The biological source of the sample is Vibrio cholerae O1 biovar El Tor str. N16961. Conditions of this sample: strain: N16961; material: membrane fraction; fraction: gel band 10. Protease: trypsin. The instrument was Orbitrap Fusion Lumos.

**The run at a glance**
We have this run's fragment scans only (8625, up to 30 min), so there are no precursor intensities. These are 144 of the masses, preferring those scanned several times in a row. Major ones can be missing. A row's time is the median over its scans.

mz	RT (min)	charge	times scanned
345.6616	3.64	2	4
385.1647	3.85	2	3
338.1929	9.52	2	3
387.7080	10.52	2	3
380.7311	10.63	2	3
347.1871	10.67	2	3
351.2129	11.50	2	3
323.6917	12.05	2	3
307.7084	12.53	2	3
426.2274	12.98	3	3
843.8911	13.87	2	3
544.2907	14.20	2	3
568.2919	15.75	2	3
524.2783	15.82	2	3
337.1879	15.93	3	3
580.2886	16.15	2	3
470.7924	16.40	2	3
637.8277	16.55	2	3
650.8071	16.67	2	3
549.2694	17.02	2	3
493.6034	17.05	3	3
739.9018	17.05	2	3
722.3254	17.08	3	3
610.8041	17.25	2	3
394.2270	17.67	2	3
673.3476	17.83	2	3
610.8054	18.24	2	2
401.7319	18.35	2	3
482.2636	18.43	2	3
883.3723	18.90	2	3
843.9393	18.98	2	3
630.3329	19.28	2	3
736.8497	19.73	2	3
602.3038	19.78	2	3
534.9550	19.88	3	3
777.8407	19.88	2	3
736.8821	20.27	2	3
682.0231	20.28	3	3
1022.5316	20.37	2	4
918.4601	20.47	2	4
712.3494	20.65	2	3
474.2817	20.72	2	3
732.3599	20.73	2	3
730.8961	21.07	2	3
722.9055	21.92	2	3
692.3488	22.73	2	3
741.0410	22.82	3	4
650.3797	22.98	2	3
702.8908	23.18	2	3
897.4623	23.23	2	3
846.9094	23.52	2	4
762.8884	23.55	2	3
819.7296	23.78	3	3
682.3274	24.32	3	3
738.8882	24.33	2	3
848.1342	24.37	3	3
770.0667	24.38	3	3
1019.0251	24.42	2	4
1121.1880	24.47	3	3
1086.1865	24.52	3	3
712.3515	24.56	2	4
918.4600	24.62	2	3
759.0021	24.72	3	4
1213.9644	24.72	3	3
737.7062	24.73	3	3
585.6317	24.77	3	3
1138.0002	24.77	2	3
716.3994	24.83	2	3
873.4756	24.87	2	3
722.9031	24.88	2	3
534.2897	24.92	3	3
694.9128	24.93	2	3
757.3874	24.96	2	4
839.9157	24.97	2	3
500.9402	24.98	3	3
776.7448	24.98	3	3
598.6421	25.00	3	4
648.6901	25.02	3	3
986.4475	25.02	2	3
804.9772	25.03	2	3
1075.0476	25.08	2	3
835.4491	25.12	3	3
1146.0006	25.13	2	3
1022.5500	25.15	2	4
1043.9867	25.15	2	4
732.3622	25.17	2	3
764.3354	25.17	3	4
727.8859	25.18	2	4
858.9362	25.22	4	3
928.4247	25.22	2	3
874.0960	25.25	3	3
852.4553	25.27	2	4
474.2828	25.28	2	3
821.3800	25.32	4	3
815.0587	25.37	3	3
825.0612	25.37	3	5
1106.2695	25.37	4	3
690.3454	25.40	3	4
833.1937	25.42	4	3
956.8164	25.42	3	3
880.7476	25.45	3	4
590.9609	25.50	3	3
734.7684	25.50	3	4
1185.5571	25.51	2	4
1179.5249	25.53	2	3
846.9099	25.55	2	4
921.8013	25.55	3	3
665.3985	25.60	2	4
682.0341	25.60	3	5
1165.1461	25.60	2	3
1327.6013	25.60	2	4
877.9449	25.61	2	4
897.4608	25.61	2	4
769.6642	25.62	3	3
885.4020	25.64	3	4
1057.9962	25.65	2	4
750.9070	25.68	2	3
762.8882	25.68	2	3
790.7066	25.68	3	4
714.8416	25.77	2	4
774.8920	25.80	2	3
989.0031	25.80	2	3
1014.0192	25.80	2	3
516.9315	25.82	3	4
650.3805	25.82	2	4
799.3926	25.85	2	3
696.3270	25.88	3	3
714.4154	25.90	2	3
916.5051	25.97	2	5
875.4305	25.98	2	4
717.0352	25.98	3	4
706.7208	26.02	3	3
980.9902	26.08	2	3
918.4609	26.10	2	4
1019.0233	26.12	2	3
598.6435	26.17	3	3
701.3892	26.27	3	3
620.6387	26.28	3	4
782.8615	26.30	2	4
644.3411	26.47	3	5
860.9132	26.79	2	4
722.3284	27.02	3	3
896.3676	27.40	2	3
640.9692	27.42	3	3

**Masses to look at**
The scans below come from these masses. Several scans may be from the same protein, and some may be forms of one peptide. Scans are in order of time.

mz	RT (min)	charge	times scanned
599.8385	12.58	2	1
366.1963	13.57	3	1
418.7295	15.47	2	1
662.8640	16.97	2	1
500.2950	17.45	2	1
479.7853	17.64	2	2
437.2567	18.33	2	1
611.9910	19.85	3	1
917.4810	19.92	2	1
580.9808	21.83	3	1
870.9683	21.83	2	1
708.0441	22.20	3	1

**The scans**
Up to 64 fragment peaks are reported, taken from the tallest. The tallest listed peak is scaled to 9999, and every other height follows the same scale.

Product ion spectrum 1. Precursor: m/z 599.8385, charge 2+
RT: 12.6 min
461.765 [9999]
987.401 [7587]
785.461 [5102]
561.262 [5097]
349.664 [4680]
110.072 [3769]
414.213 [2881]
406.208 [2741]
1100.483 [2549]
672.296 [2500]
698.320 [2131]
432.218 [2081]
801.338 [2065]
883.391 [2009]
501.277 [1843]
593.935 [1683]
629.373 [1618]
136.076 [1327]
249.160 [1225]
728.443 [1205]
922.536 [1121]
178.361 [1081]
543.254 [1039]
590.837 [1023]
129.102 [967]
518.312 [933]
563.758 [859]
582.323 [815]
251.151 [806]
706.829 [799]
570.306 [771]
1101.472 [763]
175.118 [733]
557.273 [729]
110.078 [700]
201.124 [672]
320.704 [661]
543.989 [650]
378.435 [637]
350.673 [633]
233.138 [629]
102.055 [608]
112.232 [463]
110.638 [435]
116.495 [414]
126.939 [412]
Candidate: YLHGVKPGATR (99%)
From: RNA chaperone ProQ (proQ, Q9KRY6)
Fragment assignments:
y1 +R: 175.118
y5: 501.277
y6 +K: 629.373
y7 +V: 728.443
y8 +G: 785.461
y9 +H: 922.536
y9²⁺: 461.765
y10²⁺ +L: 518.312
b3 +YLH: 414.213
b5 +GV: 570.306
a2: 249.160
prec-H2O²⁺: 590.837
internal-LH: 251.151
imm(H): 110.072
imm(Y): 136.076

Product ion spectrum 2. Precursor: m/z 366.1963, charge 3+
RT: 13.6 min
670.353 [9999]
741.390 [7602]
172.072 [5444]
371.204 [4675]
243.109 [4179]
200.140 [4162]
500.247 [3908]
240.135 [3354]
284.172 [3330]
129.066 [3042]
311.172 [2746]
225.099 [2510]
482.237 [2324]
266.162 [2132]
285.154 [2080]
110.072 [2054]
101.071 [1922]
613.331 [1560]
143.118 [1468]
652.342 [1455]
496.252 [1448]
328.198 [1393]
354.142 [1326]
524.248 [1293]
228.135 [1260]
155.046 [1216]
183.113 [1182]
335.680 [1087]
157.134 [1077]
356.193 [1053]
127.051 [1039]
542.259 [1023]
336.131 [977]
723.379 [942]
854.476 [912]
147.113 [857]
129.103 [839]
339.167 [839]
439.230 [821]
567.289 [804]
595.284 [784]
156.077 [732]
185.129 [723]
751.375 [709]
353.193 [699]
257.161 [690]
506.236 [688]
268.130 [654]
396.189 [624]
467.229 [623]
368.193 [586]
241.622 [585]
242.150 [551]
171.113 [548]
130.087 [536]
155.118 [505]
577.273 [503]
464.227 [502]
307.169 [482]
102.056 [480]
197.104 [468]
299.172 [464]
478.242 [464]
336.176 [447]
Candidate: AGNLAGLESHK (99%)
From: Rhodanese domain-containing protein (VC_2654, Q9KNS7)
Fragment assignments:
y1 +K: 147.113
y2 +H: 284.172
y3 +S: 371.204
y4 +E: 500.247
y5 +L: 613.331
y5²⁺: 307.169
y6 +G: 670.353
y6²⁺: 335.680
y7 +A: 741.390
y8 +L: 854.476
b2 +AG: 129.066
b3 +N: 243.109
b4 +L: 356.193
y1-H2O: 129.103
y1-NH3: 130.087
y2-H2O: 266.162
y3-H2O: 353.193
y4-H2O: 482.237
y4-H2O²⁺: 241.622
y6-H2O: 652.342
y7-H2O: 723.379
b3-H2O: 225.099
b4-NH3: 339.167
b6-NH3: 467.229
a2: 101.071
a4: 328.198
internal-GL-CO: 143.118
internal-LA-CO: 157.134
internal-GL: 171.113
internal-GN: 172.072
internal-LA: 185.129
internal-NL-CO: 200.140
internal-NL: 228.135
internal-LAG: 242.150
internal-GNL: 285.154
internal-NLA: 299.172
internal-ESH-H2O: 336.131
internal-ESH: 354.142
imm(E): 102.056
imm(H): 110.072

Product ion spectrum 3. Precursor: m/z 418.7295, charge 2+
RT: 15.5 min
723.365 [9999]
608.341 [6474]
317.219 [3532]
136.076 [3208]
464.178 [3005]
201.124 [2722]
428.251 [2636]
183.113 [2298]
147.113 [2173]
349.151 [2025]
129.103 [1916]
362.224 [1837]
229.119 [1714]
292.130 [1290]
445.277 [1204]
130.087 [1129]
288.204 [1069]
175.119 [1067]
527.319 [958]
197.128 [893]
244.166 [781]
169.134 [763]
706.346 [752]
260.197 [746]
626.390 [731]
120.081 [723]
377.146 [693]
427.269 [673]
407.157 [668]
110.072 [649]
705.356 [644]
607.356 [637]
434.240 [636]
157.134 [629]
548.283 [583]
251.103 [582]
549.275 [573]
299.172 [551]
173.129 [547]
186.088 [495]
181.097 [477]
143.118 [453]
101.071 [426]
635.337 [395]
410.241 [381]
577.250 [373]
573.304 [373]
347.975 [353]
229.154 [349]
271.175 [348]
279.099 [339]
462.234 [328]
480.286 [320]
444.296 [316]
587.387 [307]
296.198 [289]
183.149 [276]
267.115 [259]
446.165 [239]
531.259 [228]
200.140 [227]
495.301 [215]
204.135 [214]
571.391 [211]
Candidate: LDYQGIK (99%)
From: Chaperone protein ClpB (clpB, Q9KU18)
Fragment assignments:
y1 +K: 147.113
y2 +I: 260.197
y3 +G: 317.219
y4 +Q: 445.277
y5 +Y: 608.341
y6 +D: 723.365
b2 +LD: 229.119
y1-H2O: 129.103
y1-NH3: 130.087
y4-H2O: 427.269
y4-NH3: 428.251
y6-H2O: 705.356
y6-NH3: 706.346
a2: 201.124
internal-QG: 186.088
internal-DY-CO: 251.103
internal-DY: 279.099
internal-YQ: 292.130
internal-QGI: 299.172
internal-YQG: 349.151
internal-DYQ: 407.157
internal-YQGI: 462.234
internal-DYQG: 464.178
imm(Q): 101.071
imm(Y): 136.076

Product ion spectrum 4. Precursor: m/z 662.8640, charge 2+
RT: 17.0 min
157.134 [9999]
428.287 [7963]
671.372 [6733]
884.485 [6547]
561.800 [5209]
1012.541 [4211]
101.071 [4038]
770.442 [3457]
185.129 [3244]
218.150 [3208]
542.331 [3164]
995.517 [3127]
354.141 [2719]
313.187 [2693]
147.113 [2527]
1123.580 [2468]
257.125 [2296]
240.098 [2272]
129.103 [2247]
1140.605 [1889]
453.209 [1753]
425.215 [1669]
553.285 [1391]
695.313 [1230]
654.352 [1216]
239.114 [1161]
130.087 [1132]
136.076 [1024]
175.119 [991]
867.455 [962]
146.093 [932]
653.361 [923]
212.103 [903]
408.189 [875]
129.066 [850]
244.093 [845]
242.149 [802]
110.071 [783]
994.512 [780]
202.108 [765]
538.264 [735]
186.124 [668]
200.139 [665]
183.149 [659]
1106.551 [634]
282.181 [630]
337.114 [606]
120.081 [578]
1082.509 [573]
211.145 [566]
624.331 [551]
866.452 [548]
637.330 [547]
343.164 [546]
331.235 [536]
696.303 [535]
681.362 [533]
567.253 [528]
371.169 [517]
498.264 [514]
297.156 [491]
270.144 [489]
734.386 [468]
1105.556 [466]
Candidate: AIQQNVENPLAK (99%)
From: Chaperone protein ClpB (clpB, Q9KU18)
Fragment assignments:
y1 +K: 147.113
y2 +A: 218.150
y3 +L: 331.235
y4 +P: 428.287
y5 +N: 542.331
y6 +E: 671.372
y7 +V: 770.442
y8 +N: 884.485
y9 +Q: 1012.541
y10 +Q: 1140.605
b2 +AI: 185.129
b3 +Q: 313.187
b6 +QNV: 654.352
y1-H2O: 129.103
y1-NH3: 130.087
y2-H2O: 200.139
y6-H2O: 653.361
y8-NH3: 867.455
y9-NH3: 995.517
y9-NH3²⁺: 498.264
y10-NH3: 1123.580
y10-H2O²⁺: 561.800
b5-NH3: 538.264
b6-NH3: 637.330
a2: 157.134
internal-PL-CO: 183.149
internal-PL: 211.145
internal-NP: 212.103
internal-IQ: 242.149
internal-EN: 244.093
internal-QQ: 257.125
internal-PLA: 282.181
internal-NVE: 343.164
internal-QQN: 371.169
imm(Q): 101.071

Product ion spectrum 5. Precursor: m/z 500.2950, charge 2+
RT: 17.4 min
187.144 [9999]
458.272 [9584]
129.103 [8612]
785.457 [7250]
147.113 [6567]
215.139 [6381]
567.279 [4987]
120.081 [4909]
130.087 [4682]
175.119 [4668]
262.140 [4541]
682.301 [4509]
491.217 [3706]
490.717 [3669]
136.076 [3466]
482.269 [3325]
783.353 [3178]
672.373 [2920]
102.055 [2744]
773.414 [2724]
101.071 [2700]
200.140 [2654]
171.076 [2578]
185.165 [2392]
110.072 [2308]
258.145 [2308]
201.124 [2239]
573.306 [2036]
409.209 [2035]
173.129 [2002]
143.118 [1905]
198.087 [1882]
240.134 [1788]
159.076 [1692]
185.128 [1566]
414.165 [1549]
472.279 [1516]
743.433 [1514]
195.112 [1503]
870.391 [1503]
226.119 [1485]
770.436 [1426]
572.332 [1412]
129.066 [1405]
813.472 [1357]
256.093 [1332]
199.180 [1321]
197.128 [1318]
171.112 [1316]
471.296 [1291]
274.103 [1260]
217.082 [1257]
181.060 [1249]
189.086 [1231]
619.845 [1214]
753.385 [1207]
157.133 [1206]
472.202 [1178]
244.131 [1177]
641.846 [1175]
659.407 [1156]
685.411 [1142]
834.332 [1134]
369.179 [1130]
Candidate: TIIVDPSVR (99%)
From: Secretin GspD (epsD, P45779)
Fragment assignments:
y1 +R: 175.119
y4 +PSV: 458.272
y5 +D: 573.306
y6 +V: 672.373
y7 +I: 785.457
b2 +TI: 215.139
b2-H2O: 197.128
a2: 187.144

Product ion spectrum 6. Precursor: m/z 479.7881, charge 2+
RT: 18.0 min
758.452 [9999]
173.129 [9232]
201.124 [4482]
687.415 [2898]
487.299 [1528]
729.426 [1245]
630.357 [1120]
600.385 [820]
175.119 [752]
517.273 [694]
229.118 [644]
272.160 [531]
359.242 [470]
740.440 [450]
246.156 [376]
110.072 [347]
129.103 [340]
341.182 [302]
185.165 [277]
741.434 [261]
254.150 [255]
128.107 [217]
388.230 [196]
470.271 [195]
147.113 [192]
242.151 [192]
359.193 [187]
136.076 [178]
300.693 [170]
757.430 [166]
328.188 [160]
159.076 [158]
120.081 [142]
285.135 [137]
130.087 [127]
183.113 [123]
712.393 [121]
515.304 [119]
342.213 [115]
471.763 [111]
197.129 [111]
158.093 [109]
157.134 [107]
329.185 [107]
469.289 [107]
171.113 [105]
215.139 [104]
Candidate: SIASIQLAR (99%)
From: Chaperone protein ClpB (clpB, Q9KU18)
Fragment assignments:
y1 +R: 175.119
y2 +A: 246.156
y3 +L: 359.242
y4 +Q: 487.299
y5 +I: 600.385
y5²⁺: 300.693
y6 +S: 687.415
y7 +A: 758.452
b2 +SI: 201.124
b3 +A: 272.160
b4 +S: 359.193
y1-NH3: 158.093
y3-NH3: 342.213
y4-H2O: 469.289
y4-NH3: 470.271
y7-H2O: 740.440
b2-H2O: 183.113
b3-H2O: 254.150
b4-H2O: 341.182
a2: 173.129
internal-AS: 159.076
internal-IQ: 242.151
internal-SIQ: 329.185

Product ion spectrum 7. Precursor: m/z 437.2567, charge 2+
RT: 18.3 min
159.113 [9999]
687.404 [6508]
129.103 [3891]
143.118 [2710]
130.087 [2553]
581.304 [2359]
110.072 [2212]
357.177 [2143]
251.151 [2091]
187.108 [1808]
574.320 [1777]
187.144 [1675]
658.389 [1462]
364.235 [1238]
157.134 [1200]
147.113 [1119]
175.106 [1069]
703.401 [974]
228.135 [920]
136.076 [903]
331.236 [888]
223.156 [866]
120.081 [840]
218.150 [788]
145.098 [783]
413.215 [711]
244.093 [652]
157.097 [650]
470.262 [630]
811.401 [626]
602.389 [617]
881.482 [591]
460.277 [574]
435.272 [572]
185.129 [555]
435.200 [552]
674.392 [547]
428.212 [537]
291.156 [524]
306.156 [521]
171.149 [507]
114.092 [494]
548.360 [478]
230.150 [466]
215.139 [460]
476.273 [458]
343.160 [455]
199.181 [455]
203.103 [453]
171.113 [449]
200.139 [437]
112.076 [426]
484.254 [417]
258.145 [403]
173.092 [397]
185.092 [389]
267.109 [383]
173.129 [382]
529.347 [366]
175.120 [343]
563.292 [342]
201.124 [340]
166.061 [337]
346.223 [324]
Candidate: SVLNELAK (99%)
From: Chaperone protein ClpB (clpB, Q9KU18)
Fragment assignments:
y1 +K: 147.113
y2 +A: 218.150
y3 +L: 331.236
y4 +E: 460.277
y5 +N: 574.320
y6 +L: 687.404
b2 +SV: 187.108
y1-H2O: 129.103
y1-NH3: 130.087
y2-H2O: 200.139
y2-NH3: 201.124
a2: 159.113
internal-LNE: 357.177
internal-NELA: 428.212
internal-LNEL: 470.262

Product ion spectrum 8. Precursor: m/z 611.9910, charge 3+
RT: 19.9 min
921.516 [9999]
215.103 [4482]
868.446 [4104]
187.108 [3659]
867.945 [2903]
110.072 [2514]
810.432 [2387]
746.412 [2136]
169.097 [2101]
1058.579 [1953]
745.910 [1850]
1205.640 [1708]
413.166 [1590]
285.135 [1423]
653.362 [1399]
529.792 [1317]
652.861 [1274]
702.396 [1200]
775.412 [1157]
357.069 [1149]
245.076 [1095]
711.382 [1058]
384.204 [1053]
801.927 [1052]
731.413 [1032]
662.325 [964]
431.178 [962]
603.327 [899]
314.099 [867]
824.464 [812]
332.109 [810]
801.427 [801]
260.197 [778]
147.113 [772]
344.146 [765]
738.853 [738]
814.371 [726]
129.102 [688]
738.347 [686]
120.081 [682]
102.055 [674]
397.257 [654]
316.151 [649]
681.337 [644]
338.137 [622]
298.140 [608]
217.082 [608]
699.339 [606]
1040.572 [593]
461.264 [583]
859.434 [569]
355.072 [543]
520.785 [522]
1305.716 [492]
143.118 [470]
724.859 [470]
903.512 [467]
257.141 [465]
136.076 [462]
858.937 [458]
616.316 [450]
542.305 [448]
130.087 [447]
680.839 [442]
Candidate: VDESVVFHPLGQEHIK (99%)
From: Chaperone protein ClpB (clpB, Q9KU18)
Fragment assignments:
y1 +K: 147.113
y2 +I: 260.197
y3 +H: 397.257
y6 +GQE: 711.382
y7 +L: 824.464
y8 +P: 921.516
y8²⁺: 461.264
y9 +H: 1058.579
y9²⁺: 529.792
y10 +F: 1205.640
y10²⁺: 603.327
y11²⁺ +V: 652.861
y12²⁺ +V: 702.396
y13²⁺ +S: 745.910
y14²⁺ +E: 810.432
y15²⁺ +D: 867.945
b2 +VD: 215.103
b3 +E: 344.146
b4 +S: 431.178
y1-H2O: 129.102
y1-NH3: 130.087
y8-H2O: 903.512
y9-H2O: 1040.572
y9-H2O²⁺: 520.785
y14-H2O²⁺: 801.427
y14-NH3²⁺: 801.927
y15-H2O²⁺: 858.937
y15-NH3²⁺: 859.434
b4-H2O: 413.166
a2: 187.108
a3: 316.151
internal-ES: 217.082
internal-DE: 245.076
internal-FH-CO: 257.141
internal-FH: 285.135
internal-DES-H2O: 314.099
internal-DES: 332.109
internal-VFH: 384.204
internal-PLGQEH: 662.325
imm(E): 102.055
imm(H): 110.072
imm(F): 120.081
y11²⁺ M+1: 653.362
y13²⁺ M+1: 746.412
y15²⁺ M+1: 868.446

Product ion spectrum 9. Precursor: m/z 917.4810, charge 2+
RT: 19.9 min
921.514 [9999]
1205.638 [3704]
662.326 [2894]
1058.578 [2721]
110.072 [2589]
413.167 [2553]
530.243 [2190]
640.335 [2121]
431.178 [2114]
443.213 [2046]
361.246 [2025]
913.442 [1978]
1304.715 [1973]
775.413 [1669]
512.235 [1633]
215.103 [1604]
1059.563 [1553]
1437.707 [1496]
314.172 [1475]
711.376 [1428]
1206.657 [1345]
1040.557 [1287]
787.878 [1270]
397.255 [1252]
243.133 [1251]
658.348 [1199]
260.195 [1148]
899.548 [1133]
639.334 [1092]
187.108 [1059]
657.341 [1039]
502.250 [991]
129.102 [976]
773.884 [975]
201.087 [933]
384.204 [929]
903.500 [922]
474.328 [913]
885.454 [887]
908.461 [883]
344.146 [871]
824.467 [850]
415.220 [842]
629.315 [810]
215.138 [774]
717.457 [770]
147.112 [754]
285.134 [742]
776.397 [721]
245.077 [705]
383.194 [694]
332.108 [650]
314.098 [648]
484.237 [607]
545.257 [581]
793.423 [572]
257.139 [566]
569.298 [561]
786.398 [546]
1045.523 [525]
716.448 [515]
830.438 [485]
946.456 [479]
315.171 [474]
Same neutral mass as scan 8, in a different charge state and at about the same time. Shared peaks include scan 8's y1, y2, y3, y6, y7, y8, y9 and y10.
Candidate: VDESVVFHPLGQEHIK (99%)
From: Chaperone protein ClpB (clpB, Q9KU18)
Fragment assignments:
y1 +K: 147.112
y2 +I: 260.195
y3 +H: 397.255
y6 +GQE: 711.376
y7 +L: 824.467
y8 +P: 921.514
y9 +H: 1058.578
y10 +F: 1205.638
y11 +V: 1304.715
b2 +VD: 215.103
b3 +E: 344.146
b4 +S: 431.178
b5 +V: 530.243
b6 +V: 629.315
b7 +F: 776.397
b8 +H: 913.442
b13: 1437.707
b14²⁺ +H: 787.878
y1-H2O: 129.102
y8-H2O: 903.500
y9-H2O: 1040.557
b4-H2O: 413.167
b5-H2O: 512.235
a2: 187.108
a5: 502.250
prec-H2O²⁺: 908.461
internal-DE: 245.077
internal-FH-CO: 257.139
internal-FH: 285.134
internal-DES-H2O: 314.098
internal-DES: 332.108
internal-VFH: 384.204
internal-ESVV: 415.220
internal-PLGQEH: 662.326
imm(H): 110.072

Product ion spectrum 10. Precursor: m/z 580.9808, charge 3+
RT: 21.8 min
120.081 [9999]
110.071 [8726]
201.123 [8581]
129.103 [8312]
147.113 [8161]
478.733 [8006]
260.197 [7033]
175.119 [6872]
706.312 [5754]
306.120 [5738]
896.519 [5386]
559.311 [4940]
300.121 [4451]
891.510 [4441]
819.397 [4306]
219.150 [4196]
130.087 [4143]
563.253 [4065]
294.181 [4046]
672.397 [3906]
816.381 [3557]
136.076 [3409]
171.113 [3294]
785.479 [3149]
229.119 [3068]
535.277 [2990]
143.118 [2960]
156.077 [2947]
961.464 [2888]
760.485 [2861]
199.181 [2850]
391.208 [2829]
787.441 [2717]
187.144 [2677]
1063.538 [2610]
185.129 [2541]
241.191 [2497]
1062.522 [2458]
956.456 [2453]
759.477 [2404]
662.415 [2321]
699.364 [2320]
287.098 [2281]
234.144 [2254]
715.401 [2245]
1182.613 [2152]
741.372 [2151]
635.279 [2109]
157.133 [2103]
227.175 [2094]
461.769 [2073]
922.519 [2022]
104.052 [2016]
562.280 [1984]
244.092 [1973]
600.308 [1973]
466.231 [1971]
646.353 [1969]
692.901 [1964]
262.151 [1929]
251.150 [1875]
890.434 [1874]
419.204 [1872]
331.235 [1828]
Candidate: (pyro)-QGHITDAIHILPSDIK (99%)
From: Rhodanese domain-containing protein (VC_2654, Q9KNS7)
Fragment assignments:
y1 +K: 147.113
y2 +I: 260.197
y5 +PSD: 559.311
y6 +L: 672.397
y7 +I: 785.479
y8²⁺ +H: 461.769
b3 +(pyro)-QGH: 306.120
b4 +I: 419.204
b6 +TD: 635.279
b7 +A: 706.312
b8 +I: 819.397
b9 +H: 956.456
b9²⁺: 478.733
b10²⁺ +I: 535.277
b11 +L: 1182.613
b14²⁺ +PSD: 741.372
y1-H2O: 129.103
y1-NH3: 130.087
a4: 391.208
internal-PSD: 300.121
imm(H): 110.071

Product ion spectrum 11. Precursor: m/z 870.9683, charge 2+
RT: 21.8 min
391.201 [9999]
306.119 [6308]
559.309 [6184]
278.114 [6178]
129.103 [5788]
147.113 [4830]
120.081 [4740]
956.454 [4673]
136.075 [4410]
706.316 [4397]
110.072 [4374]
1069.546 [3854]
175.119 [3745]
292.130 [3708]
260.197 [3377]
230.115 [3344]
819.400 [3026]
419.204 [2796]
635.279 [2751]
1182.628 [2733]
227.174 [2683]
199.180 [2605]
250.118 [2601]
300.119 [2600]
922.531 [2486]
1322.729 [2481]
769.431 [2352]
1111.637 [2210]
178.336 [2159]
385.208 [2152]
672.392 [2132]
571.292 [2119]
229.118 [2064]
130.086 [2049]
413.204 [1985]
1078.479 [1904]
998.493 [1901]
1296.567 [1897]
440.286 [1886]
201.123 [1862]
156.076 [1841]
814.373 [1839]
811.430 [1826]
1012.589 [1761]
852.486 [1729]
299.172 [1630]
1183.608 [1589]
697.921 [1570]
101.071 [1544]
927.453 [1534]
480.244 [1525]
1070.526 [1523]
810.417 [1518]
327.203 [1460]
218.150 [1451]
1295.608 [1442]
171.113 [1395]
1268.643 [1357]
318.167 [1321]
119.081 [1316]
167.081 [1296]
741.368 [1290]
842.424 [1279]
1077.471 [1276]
The same neutral mass as scan 10, in a different charge state and at about the same time. Recurring here: that scan's b8, b9, b11, b14²⁺, y1, y2, y5 and y6.
Candidate: (pyro)-QGHITDAIHILPSDIK (99%)
From: Rhodanese domain-containing protein (VC_2654, Q9KNS7)
Fragment assignments:
y1 +K: 147.113
y2 +I: 260.197
y5 +PSD: 559.309
y6 +L: 672.392
y8 +HI: 922.531
y12: 1322.729
b3 +(pyro)-QGH: 306.119
b4 +I: 419.204
b6 +TD: 635.279
b7 +A: 706.316
b8 +I: 819.400
b9 +H: 956.454
b10 +I: 1069.546
b11 +L: 1182.628
b14²⁺ +PSD: 741.368
y1-H2O: 129.103
y1-NH3: 130.086
internal-PSD: 300.119
internal-LPSD: 413.204
imm(Q): 101.071
imm(H): 110.072

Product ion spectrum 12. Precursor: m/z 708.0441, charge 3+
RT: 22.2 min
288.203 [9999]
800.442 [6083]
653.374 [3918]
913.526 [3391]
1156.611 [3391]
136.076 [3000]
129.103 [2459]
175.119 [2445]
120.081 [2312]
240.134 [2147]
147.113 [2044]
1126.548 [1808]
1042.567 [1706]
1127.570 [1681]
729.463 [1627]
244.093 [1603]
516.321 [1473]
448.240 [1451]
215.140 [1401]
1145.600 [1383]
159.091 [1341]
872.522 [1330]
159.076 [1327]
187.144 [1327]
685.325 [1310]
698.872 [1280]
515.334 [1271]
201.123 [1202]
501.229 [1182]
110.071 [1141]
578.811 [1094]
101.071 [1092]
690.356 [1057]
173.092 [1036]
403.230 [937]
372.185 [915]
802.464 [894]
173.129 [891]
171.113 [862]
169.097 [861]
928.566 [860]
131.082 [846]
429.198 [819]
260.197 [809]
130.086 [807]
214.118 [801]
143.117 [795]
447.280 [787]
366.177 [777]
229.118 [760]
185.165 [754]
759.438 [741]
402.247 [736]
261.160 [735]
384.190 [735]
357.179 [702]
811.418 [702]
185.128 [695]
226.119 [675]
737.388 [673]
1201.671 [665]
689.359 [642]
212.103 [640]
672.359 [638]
Candidate: SATAAYQEVTATQATLLINR (90%)
From: Rhodanese domain-containing protein (VC_2654, Q9KNS7)
Fragment assignments:
y1 +R: 175.119
y3 +IN: 402.247
y4 +L: 515.334
y6 +TL: 729.463
y8 +QA: 928.566
y11 +TAT: 1201.671
b2 +SA: 159.076
b5-H2O: 384.190
a2: 131.082
imm(Q): 101.071
imm(Y): 136.076

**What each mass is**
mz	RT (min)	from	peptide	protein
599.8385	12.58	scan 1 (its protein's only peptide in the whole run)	YLHGVKPGATR	proQ (rests on one peptide)
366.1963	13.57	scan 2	AGNLAGLESHK	Rhodanese domain-containing protein (Q9KNS7)
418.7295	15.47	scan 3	LDYQGIK	clpB
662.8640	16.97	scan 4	AIQQNVENPLAK	clpB
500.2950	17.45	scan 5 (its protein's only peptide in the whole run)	TIIVDPSVR	epsD (rests on one peptide)
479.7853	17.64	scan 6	SIASIQLAR	clpB
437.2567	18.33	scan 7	SVLNELAK	clpB
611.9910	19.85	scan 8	VDESVVFHPLGQEHIK	clpB
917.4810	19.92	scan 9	VDESVVFHPLGQEHIK	clpB
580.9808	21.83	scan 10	(pyro)-QGHITDAIHILPSDIK	Rhodanese domain-containing protein (Q9KNS7)
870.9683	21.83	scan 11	(pyro)-QGHITDAIHILPSDIK	Rhodanese domain-containing protein (Q9KNS7)
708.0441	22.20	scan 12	SATAAYQEVTATQATLLINR	Rhodanese domain-containing protein (Q9KNS7)

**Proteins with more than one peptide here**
- Scans 2, 10, 11 and 12: 3 peptides of Rhodanese domain-containing protein (VC_2654, Q9KNS7). These scans cover residues 32-51 and 67-93 of its 144 residues.
- Scans 3, 4, 6, 7, 8 and 9: 5 peptides of Chaperone protein ClpB (clpB, Q9KU18). These scans cover residues 261-268, 732-738, 757-781 and 820-831 of its 857 residues.